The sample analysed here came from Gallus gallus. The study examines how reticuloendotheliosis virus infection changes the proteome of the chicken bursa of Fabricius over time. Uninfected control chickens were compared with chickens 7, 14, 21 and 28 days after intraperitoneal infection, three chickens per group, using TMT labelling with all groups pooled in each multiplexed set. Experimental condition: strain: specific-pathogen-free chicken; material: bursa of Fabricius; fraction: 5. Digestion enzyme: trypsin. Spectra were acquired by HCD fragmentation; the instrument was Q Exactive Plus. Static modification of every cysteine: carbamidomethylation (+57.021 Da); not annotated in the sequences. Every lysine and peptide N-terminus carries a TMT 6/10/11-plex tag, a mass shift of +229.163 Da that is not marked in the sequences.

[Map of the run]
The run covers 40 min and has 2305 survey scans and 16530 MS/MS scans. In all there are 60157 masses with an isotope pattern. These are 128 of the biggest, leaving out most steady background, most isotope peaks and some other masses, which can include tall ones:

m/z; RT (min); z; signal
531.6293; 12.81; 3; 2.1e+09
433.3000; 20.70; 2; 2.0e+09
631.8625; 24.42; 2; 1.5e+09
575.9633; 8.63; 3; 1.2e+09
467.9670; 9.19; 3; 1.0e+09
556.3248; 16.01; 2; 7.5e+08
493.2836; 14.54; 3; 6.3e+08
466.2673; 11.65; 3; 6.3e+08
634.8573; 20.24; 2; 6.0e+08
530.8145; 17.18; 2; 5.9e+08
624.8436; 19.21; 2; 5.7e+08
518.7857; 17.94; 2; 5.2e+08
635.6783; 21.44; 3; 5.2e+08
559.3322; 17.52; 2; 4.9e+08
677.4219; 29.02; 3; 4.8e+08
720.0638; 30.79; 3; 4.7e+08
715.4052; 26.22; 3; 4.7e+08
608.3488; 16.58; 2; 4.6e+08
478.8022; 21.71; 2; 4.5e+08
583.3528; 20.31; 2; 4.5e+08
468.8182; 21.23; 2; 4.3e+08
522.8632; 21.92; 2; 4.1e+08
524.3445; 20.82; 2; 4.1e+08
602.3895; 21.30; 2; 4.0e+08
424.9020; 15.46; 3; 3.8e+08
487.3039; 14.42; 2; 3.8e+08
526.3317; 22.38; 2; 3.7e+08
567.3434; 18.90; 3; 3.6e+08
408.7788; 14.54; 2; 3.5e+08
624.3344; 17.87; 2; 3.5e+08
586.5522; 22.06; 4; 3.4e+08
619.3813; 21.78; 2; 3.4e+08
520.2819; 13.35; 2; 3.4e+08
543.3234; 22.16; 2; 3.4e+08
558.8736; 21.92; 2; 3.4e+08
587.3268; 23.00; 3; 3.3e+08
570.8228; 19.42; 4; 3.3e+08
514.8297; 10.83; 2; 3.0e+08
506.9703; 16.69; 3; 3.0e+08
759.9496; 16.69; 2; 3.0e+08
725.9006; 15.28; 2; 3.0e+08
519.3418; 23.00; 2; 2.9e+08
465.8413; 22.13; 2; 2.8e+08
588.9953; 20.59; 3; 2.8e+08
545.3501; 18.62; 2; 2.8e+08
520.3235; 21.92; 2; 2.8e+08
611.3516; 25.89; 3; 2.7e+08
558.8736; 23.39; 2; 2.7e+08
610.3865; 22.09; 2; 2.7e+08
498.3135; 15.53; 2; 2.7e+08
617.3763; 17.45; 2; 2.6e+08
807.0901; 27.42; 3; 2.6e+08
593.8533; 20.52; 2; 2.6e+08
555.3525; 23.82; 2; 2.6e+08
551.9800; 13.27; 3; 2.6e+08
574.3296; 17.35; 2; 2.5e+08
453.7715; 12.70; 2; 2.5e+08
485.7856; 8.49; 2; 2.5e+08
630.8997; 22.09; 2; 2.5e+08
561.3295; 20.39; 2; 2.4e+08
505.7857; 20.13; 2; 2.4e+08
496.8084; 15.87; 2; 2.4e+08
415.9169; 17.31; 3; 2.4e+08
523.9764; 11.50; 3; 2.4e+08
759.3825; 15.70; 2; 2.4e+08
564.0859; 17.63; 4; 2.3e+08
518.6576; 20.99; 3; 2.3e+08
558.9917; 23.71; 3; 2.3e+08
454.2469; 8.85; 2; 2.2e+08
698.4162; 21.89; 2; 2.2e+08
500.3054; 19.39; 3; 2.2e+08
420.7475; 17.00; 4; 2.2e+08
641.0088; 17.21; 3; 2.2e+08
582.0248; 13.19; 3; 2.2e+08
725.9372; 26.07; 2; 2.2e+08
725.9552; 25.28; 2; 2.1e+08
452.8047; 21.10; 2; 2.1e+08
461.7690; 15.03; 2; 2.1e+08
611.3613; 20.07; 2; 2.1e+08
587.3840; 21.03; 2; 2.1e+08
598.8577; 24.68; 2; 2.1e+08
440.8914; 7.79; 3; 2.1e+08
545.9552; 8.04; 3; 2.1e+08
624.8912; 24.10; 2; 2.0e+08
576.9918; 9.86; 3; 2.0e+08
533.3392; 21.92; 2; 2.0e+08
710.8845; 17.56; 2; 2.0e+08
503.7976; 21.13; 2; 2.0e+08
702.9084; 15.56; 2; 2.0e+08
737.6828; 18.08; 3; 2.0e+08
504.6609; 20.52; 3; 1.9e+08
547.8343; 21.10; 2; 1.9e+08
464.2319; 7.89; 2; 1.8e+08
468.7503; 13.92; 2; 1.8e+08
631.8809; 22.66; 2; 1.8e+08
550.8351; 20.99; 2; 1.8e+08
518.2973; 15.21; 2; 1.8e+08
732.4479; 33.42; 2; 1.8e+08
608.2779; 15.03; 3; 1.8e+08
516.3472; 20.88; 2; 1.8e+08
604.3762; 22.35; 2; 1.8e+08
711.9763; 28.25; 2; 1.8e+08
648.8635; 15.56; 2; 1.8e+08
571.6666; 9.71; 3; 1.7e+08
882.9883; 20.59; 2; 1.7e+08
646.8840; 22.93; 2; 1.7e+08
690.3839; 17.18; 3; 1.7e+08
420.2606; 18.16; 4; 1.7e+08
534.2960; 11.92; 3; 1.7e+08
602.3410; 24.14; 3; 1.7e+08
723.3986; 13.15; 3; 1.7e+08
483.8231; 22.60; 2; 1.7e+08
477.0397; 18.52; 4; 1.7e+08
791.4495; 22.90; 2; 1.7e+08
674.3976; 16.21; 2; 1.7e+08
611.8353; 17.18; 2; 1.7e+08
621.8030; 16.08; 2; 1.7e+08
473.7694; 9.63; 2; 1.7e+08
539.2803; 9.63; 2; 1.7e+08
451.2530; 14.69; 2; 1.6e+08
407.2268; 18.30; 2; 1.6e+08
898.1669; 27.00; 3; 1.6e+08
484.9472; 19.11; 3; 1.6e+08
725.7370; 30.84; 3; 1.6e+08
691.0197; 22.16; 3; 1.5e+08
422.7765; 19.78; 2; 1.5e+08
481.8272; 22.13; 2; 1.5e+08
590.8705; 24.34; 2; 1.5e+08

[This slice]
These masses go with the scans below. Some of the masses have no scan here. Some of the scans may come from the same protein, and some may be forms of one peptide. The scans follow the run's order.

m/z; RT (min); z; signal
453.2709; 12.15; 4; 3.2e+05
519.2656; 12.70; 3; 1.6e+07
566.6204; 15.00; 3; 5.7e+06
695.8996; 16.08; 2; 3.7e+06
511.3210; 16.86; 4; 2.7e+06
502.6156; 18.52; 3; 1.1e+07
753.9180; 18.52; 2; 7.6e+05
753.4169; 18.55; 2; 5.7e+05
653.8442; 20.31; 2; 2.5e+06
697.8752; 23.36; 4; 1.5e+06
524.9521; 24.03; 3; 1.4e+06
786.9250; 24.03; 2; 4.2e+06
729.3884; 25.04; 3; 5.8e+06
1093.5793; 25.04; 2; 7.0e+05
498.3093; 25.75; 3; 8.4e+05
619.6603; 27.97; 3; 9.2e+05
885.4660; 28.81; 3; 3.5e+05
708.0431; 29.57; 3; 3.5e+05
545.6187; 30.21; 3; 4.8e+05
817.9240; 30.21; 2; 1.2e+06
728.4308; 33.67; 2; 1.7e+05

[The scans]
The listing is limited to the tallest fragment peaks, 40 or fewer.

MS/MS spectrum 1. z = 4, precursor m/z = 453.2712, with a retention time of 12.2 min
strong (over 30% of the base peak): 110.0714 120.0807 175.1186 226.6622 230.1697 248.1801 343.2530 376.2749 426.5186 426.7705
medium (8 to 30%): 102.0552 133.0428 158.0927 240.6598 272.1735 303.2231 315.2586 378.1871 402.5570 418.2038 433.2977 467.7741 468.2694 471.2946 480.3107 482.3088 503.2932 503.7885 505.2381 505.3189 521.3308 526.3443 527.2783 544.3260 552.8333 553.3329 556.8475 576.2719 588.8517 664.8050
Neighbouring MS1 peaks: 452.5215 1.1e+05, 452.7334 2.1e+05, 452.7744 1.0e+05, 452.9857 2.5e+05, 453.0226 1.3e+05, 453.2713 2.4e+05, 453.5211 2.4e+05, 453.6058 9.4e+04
Top hit: unidentified

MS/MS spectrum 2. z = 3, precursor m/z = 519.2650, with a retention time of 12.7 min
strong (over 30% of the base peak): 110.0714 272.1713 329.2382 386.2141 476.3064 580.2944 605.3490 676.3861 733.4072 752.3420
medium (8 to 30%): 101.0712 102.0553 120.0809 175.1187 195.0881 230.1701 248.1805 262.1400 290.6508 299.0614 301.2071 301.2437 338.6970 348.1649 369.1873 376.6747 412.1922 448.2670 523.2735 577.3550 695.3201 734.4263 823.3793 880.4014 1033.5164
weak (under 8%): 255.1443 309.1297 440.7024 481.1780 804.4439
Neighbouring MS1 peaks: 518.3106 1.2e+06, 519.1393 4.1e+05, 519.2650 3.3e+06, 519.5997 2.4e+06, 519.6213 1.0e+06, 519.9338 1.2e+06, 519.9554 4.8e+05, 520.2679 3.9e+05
Top hit: VFEAGAGDGHNPR (0.99)
From: Leucine--tRNA ligase, cytoplasmic (LARS, A0A8V0Z3U7)
Annotated peaks:
  102.06 imm(E)
  110.07 imm(H)
  120.08 imm(F)
  175.12 y1
  195.09 internal-GH
  230.17 whole tag
  255.14 y2-NH3
  262.14 y4(2+)
  272.17 y2
  290.65 y5(2+)
  301.24 a1
  309.13 internal-GHN
  329.24 b1
  348.16 y6(2+)
  369.19 y3-NH3
  376.67 y7(2+)
  386.21 y3
  412.19 y8(2+)
  440.70 y9(2+)
  476.31 b2
  523.27 y4
  577.36 a3
  580.29 y5
  605.35 b3
  676.39 b4
  695.32 y6
  733.41 b5
  752.34 y7
  804.44 b6
  823.38 y8
  880.40 y9
  1033.52 b9

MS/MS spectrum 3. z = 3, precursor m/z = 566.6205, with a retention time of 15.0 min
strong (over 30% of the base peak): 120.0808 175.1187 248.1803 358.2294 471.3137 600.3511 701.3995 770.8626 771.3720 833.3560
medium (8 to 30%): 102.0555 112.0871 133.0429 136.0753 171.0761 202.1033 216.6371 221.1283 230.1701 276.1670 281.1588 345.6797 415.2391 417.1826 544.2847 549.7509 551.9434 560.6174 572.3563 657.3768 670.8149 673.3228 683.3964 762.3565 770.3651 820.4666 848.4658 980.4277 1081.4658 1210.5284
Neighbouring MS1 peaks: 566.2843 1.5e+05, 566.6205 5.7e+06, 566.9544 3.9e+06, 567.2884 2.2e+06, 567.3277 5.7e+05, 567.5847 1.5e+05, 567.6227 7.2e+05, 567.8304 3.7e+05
Top hit: QLETFCEETRR (0.99)
From: Leucine--tRNA ligase, cytoplasmic (LARS, A0A8V0Z3U7)
Annotated peaks:
  102.06 imm(E)
  112.09 imm(R-NH3)
  120.08 imm(F)
  133.04 imm(C(cam))
  175.12 y1
  216.64 y3(2+)
  230.17 whole tag
  281.16 y4(2+)
  345.68 y5(2+)
  358.23 b1
  415.24 y3-NH3
  417.18 y6-NH3(2+)
  471.31 b2
  544.28 y4-NH3
  549.75 y8(2+)
  560.62 parent-H2O(3+)
  572.36 a3
  600.35 b3
  670.81 y10(2+)
  673.32 y5-NH3
  683.40 b4-H2O
  701.40 b4
  762.36 b10(2+)
  833.36 y6-NH3
  848.47 b5
  980.43 y7-NH3
  1081.47 y8-NH3
  1210.53 y9-NH3

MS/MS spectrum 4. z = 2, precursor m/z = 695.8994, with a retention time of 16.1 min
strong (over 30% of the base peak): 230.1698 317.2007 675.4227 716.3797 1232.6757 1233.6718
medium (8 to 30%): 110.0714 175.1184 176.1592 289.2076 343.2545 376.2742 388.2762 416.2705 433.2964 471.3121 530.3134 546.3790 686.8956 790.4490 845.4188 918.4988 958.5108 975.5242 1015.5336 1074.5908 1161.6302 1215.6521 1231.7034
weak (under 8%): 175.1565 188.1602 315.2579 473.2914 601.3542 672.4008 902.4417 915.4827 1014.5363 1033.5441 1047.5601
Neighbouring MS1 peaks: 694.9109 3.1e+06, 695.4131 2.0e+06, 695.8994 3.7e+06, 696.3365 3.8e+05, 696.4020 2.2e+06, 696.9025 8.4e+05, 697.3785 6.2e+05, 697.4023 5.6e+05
Top hit: SVGGADEIGK (0.99)
From: DAZ-associated protein 1 (DAZAP1, Q5ZM92)
Annotated peaks:
  230.17 whole tag
  289.21 a1
  317.20 b1
  376.27 y1
  388.28 a2
  416.27 b2
  433.30 y2
  473.29 b3
  530.31 b4
  546.38 y3
  601.35 b5
  675.42 y4
  686.90 parent-H2O(2+)
  716.38 b6
  790.45 y5
  845.42 b7
  918.50 y7
  958.51 b8
  975.52 y8
  1015.53 b9
  1074.59 y9

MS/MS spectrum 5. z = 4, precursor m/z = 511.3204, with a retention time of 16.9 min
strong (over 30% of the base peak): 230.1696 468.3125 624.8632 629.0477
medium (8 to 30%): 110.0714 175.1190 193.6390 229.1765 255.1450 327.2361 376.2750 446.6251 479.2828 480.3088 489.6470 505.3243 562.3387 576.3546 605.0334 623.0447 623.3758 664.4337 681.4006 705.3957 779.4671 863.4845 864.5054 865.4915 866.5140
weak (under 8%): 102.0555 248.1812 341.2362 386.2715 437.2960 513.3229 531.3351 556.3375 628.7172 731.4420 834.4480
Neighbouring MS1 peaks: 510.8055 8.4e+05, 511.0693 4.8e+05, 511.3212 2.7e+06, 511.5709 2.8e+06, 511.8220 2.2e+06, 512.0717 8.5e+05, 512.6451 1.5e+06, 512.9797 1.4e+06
Top hit: RVPVLGKEEAEK (0.99)
From: Leucine--tRNA ligase, cytoplasmic (LARS, A0A8V0Z3U7)
Annotated peaks:
  102.06 imm(E)
  193.64 b1(2+)
  230.17 whole tag
  341.24 b4(2+)
  376.28 y1
  386.27 b1
  446.63 b8(3+)
  468.31 b2-NH3
  489.65 b9(3+)
  505.32 y2
  513.32 b10(3+)
  556.34 b11(3+)
  576.35 y3
  624.86 y7(2+)
  664.43 b4-NH3
  681.40 y8(2+)
  705.40 y4
  779.47 y10(2+)
  834.45 y5

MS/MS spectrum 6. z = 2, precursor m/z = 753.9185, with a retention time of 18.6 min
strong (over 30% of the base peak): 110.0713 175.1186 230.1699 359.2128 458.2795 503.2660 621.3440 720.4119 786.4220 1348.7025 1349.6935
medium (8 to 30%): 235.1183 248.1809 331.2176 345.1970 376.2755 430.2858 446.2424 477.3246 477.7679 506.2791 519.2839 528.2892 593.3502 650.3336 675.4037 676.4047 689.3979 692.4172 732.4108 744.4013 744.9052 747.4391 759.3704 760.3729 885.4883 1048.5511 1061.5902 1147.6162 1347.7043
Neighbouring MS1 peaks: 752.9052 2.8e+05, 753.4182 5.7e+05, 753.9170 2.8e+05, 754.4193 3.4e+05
Top hit: EVYVPHTIYR isolated at M+1 (0.99)
From: Dedicator of cytokinesis 8 (DOCK8, A0A8V0Y442)
Annotated peaks:
  110.07 imm(H)
  175.12 y1
  230.17 whole tag
  235.12 internal-PH
  331.22 a1
  359.21 b1
  430.29 a2
  458.28 b2
  477.77 b6(2+)
  519.28 b7-H2O(2+)
  528.29 b7(2+)
  593.35 a3
  621.34 b3
  692.42 a4
  720.41 b4
  744.40 parent-H2O(2+)
  744.91 parent-NH3(2+)
  786.42 y6
  885.49 y7
  1048.55 y8
  1147.62 y9

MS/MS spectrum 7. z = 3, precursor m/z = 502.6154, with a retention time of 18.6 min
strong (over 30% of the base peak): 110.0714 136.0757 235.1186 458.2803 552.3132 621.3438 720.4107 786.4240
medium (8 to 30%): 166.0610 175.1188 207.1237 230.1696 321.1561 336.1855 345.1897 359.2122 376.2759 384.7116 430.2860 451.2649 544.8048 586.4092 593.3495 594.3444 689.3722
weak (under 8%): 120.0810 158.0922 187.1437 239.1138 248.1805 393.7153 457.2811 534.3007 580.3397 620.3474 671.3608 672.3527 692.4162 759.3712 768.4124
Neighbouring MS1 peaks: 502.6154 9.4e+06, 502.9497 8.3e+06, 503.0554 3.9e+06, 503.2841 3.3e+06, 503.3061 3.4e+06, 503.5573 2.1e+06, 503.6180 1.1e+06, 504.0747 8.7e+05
Top hit: EVYVPHTIYR (0.99)
From: Dedicator of cytokinesis 8 (DOCK8, A0A8V0Y442)
Annotated peaks:
  110.07 imm(H)
  136.08 imm(Y)
  158.09 y1-NH3
  175.12 y1
  207.12 internal-PH-CO
  230.17 whole tag
  235.12 internal-PH
  239.11 internal-HT
  321.16 y2-NH3
  336.19 y5-H2O(2+)
  345.19 y5(2+)
  359.21 b1
  384.71 y6-H2O(2+)
  393.72 y6(2+)
  430.29 a2
  451.26 y3
  458.28 b2
  534.30 y4-H2O
  552.31 y4
  593.35 a3
  621.34 b3
  671.36 y5-H2O
  689.37 y5
  692.42 a4
  720.41 b4
  768.41 y6-H2O
  786.42 y6

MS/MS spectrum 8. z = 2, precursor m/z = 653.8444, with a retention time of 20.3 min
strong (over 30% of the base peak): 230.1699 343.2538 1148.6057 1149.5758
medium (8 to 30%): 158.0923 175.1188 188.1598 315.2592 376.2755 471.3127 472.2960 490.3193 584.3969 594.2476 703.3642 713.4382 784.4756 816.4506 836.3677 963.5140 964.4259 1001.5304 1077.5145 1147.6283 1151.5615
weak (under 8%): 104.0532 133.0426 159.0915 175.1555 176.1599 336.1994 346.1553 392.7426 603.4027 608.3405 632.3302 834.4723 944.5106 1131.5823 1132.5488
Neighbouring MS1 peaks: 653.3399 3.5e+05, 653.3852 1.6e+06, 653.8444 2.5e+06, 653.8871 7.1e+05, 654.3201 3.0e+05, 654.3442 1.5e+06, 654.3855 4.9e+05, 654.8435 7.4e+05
Top hit: LQLEACGMR (0.99)
From: Golgi phosphoprotein 3 (LOC107049174, A0A8V0YSC8)
Annotated peaks:
  104.05 imm(M)
  133.04 imm(C(cam))
  158.09 y1-NH3
  175.12 y1
  230.17 whole tag
  315.26 a1
  343.25 b1
  346.16 y3-NH3
  471.31 b2
  584.40 b3
  594.25 y5
  713.44 b4
  784.48 b5
  836.37 y7
  944.51 b6
  964.43 y8
  1001.53 b7

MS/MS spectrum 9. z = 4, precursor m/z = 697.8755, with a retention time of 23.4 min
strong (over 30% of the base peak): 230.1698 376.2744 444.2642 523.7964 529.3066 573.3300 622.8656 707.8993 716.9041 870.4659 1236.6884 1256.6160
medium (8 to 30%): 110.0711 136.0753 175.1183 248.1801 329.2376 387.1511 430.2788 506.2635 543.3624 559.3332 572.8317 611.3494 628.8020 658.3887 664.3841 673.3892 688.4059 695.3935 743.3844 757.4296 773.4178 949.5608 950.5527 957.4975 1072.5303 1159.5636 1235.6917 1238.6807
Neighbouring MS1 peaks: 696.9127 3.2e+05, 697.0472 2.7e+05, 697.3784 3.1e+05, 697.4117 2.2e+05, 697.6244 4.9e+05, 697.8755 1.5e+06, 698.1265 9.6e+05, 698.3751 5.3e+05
Top hit: EDKGTGVVTSVPSDSPDDIAALR isolated at M+1 (0.99)
From: Leucine--tRNA ligase, cytoplasmic (LARS, A0A8V0Z3U7)
Annotated peaks:
  175.12 y1
  230.17 whole tag
  387.15 internal-PSDS
  430.28 y4
  523.80 b6(2+)
  543.36 y5
  573.33 b7(2+)
  622.87 b8(2+)
  628.80 y12(2+)
  658.39 y6
  664.38 b9-H2O(2+)
  673.39 b9(2+)
  707.90 b10-H2O(2+)
  716.90 b10(2+)
  757.43 b11-H2O(2+)
  773.42 y7
  870.47 y8
  957.50 y9
  1072.53 y10
  1159.56 y11
  1256.62 y12

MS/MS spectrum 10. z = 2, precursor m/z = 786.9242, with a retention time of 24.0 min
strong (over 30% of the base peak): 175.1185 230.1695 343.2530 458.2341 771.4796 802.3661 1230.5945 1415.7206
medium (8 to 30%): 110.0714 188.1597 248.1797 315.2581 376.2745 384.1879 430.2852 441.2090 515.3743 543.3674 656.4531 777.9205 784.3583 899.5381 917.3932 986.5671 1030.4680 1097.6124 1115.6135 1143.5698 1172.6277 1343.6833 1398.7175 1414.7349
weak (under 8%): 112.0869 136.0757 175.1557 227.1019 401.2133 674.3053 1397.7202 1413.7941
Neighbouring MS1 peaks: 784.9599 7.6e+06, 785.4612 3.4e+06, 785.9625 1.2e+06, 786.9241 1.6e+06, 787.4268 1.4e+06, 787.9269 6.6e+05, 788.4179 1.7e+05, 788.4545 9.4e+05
Top hit: LSILDQSEGPER (0.99)
From: TNF receptor-associated factor (TRAF6, A0A090I469)
Annotated peaks:
  112.09 imm(R-NH3)
  175.12 y1
  227.10 internal-PE
  230.17 whole tag
  315.26 a1
  343.25 b1
  384.19 y3-NH3
  401.21 y3
  430.29 b2
  441.21 y4-NH3
  458.23 y4
  515.37 a3
  543.37 b3
  656.45 b4
  674.31 y6
  771.48 b5
  777.92 parent-H2O(2+)
  784.36 y7-H2O
  802.37 y7
  899.54 b6
  917.39 y8
  986.57 b7
  1030.47 y9
  1115.61 b8
  1143.57 y10
  1172.63 b9
  1230.59 y11
  1398.72 b11

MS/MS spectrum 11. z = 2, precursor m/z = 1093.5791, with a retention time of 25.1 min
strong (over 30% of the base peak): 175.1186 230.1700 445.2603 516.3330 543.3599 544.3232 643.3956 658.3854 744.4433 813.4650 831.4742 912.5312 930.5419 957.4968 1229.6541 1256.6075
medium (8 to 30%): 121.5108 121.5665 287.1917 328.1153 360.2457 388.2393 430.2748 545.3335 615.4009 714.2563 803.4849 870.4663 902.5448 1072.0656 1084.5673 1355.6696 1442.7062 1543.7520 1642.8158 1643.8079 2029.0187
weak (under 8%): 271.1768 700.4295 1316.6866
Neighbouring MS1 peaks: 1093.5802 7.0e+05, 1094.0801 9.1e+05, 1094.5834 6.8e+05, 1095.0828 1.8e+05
Top hit: GTGVVTSVPSDSPDDIAALR (0.99)
From: Leucine--tRNA ligase, cytoplasmic (LARS, A0A8V0Z3U7)
Annotated peaks:
  175.12 y1
  230.17 whole tag
  271.18 y2-NH3
  287.19 b1
  328.12 internal-PDD
  360.25 a2
  388.24 b2
  430.27 y4
  445.26 b3
  516.33 a4
  543.36 y5
  544.32 b4
  615.40 a5
  643.40 b5
  658.39 y6
  744.44 b6
  803.48 a7
  813.47 b7-H2O
  831.47 b7
  870.47 y8
  902.54 a8
  912.53 b8-H2O
  930.54 b8
  957.50 y9
  1084.57 parent-H2O(2+)
  1229.65 b11
  1256.61 y12
  1316.69 b12
  1355.67 y13
  1442.71 y14
  1543.75 y15
  1642.82 y16

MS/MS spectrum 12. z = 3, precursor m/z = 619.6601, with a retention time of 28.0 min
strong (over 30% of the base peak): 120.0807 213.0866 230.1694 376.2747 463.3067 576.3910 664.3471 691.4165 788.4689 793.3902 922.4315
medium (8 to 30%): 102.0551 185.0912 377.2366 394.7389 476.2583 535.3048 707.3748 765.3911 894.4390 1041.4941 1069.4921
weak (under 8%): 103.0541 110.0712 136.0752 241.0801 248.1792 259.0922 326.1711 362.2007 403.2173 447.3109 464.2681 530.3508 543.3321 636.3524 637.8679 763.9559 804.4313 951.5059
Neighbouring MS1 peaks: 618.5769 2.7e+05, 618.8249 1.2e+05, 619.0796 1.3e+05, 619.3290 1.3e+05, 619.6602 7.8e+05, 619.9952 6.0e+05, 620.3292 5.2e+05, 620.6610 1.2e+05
Top hit: FSAEEEFPDLSK (0.99)
From: Creatine kinase M-type (CKM, P00565)
Annotated peaks:
  102.06 imm(E)
  120.08 imm(F)
  185.09 internal-PD-CO
  213.09 internal-PD
  230.17 whole tag
  241.08 internal-EE-H2O
  259.09 internal-EE
  326.17 internal-PDL
  376.27 y1
  377.24 b1
  394.74 y5(2+)
  463.31 y2
  464.27 b2
  535.30 b3
  576.39 y3
  636.35 a4
  664.35 b4
  691.42 y4
  765.39 a5
  788.47 y5
  793.39 b5
  894.44 a6
  922.43 b6
  1069.49 b7

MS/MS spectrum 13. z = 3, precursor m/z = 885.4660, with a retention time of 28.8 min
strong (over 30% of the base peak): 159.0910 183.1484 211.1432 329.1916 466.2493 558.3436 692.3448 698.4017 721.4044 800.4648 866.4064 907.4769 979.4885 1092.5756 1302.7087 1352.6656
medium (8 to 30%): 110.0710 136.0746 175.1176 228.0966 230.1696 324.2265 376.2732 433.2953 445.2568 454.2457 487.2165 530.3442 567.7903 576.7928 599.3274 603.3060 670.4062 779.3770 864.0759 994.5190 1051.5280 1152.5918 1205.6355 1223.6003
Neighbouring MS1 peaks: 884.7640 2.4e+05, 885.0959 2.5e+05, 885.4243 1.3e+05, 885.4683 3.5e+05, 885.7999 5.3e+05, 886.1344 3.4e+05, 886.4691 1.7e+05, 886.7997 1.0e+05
Top hit: TNLYWSGTAEPLLLSSPEHPGR (0.99)
From: N-sulfoglucosamine sulfohydrolase (SGSH, A0A8V1AHD9)
Annotated peaks:
  110.07 imm(H)
  136.07 imm(Y)
  159.09 imm(W)
  175.12 y1
  183.15 internal-PL-CO
  211.14 internal-PL
  230.17 whole tag
  324.23 internal-PLL
  329.19 y3
  445.26 b2
  466.25 y4
  530.34 a3
  558.34 b3
  692.34 y6
  721.40 b4
  779.38 y7
  866.41 y8
  907.48 b5
  979.49 y9
  994.52 b6
  1051.53 b7
  1092.58 y10
  1152.59 b8
  1302.71 y12
  1352.67 b10

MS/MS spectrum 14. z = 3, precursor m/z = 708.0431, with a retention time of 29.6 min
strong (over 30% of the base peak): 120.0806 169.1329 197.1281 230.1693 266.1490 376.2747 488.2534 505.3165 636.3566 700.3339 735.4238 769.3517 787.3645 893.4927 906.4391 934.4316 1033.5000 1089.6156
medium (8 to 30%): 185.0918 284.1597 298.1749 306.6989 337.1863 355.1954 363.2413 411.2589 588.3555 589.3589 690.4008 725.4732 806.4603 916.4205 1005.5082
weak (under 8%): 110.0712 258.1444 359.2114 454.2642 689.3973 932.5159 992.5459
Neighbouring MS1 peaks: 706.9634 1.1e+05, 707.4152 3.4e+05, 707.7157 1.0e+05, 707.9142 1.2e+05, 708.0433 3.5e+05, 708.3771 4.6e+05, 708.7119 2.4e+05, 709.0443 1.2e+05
Top hit: EEPDSFVPVSAVMEK (0.99)
From: TUB like protein 3 (A0A8V0ZUG4)
Annotated peaks:
  120.08 imm(F)
  169.13 internal-VP-CO
  197.13 internal-VP
  230.17 whole tag
  258.14 internal-VSA
  266.15 internal-PVS-H2O
  284.16 internal-PVS
  355.20 internal-PVSA
  359.21 b1
  376.27 y1
  454.26 internal-PVSAV
  488.25 b2
  505.32 y2
  636.36 y3
  700.33 b4
  735.42 y4
  769.35 b5-H2O
  787.36 b5
  806.46 y5
  893.49 y6
  906.44 a6
  916.42 b6-H2O
  934.43 b6
  1005.51 a7
  1033.50 b7
  1089.62 y8

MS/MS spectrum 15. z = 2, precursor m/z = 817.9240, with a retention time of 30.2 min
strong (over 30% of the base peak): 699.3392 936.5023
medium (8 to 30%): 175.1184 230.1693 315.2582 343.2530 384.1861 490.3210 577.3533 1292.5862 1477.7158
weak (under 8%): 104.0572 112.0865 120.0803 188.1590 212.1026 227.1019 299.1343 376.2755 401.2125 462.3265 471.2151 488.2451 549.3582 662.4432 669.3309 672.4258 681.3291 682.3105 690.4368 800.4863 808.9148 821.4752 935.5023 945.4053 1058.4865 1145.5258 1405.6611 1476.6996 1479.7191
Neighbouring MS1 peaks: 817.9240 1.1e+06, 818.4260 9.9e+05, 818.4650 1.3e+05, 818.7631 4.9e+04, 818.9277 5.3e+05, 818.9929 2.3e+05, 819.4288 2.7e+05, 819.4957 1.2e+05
Top hit: LFSLMDPNSPER (0.99)
From: Golgi to ER traffic protein 4 homolog (GET4, Q5ZKG8)
Annotated peaks:
  112.09 imm(R-NH3)
  120.08 imm(F)
  175.12 y1
  212.10 internal-PN
  227.10 internal-PE
  230.17 whole tag
  299.13 internal-PNS
  315.26 a1
  343.25 b1
  384.19 y3-NH3
  401.21 y3
  462.33 a2
  471.22 y4-NH3
  488.25 y4
  490.32 b2
  549.36 a3
  577.35 b3
  662.44 a4
  672.43 b4-H2O
  681.33 y6-H2O
  682.31 y6-NH3
  690.44 b4
  699.34 y6
  808.91 parent-H2O(2+)
  821.48 b5
  936.50 b6
  945.41 y8
  1058.49 y9
  1145.53 y10
  1292.59 y11

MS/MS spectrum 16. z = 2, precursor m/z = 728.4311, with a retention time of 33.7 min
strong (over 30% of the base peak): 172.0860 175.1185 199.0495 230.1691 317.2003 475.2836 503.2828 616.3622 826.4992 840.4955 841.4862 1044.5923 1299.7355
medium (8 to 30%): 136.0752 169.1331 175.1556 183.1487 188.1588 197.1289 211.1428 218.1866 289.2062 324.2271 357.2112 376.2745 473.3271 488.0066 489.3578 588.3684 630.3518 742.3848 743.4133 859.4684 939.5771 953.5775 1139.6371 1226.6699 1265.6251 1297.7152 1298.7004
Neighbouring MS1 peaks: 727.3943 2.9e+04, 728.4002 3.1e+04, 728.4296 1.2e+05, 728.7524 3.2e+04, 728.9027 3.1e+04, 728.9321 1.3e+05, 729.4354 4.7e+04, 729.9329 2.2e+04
Top hit: SWLPILLNDR (0.99)
From: Dedicator of cytokinesis 8 (DOCK8, A0A8V0Y442)
Annotated peaks:
  175.12 y1
  183.15 internal-LP-CO
  211.14 internal-LP
  230.17 whole tag
  289.21 a1
  317.20 b1
  324.23 internal-LPI
  475.28 a2
  503.28 b2
  588.37 a3
  616.36 b3
  630.35 y5
  826.50 b5
  840.50 y7
  939.58 b6
  953.58 y8
  1139.64 y9

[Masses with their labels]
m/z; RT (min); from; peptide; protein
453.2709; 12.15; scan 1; not assigned; -
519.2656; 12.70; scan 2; VFEAGAGDGHNPR; LARS
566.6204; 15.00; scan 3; QLETFCEETRR; LARS
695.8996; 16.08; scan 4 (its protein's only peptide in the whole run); SVGGADEIGK; DAZAP1 (rests on one peptide)
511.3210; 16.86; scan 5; RVPVLGKEEAEK; LARS
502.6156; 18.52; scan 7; EVYVPHTIYR; DOCK8
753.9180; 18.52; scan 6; EVYVPHTIYR isolated at M+1; DOCK8
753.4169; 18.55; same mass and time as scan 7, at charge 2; EVYVPHTIYR; DOCK8
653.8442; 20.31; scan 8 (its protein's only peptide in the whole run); LQLEACGMR; Golgi phosphoprotein 3 (A0A8V0YSC8) (rests on one peptide)
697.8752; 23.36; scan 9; EDKGTGVVTSVPSDSPDDIAALR isolated at M+1; LARS
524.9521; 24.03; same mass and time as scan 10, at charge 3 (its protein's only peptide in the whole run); LSILDQSEGPER; TRAF6 (rests on one peptide)
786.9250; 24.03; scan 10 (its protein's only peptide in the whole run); LSILDQSEGPER; TRAF6 (rests on one peptide)
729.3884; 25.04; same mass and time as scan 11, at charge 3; GTGVVTSVPSDSPDDIAALR; LARS
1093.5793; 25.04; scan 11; GTGVVTSVPSDSPDDIAALR; LARS
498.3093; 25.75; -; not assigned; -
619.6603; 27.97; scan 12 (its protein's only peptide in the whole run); FSAEEEFPDLSK; CKM (rests on one peptide)
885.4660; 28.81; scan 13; TNLYWSGTAEPLLLSSPEHPGR; SGSH
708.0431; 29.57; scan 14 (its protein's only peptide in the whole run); EEPDSFVPVSAVMEK; TUB like protein 3 (A0A8V0ZUG4) (rests on one peptide)
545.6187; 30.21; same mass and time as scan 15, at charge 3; LFSLMDPNSPER; GET4
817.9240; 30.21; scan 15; LFSLMDPNSPER; GET4
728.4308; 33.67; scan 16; SWLPILLNDR; DOCK8

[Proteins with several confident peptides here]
- Scans 2, 3, 5, 9 and 11: 5 peptides of Leucine--tRNA ligase, cytoplasmic (LARS, A0A8V0Z3U7). These scans cover residues 70-82, 424-446, 591-601 and 1169-1180 of its 1218 residues.
- Scans 6, 7 and 16: 2 peptides of Dedicator of cytokinesis 8 (DOCK8, A0A8V0Y442). These scans cover residues 552-561 and 670-679 of its 2104 residues.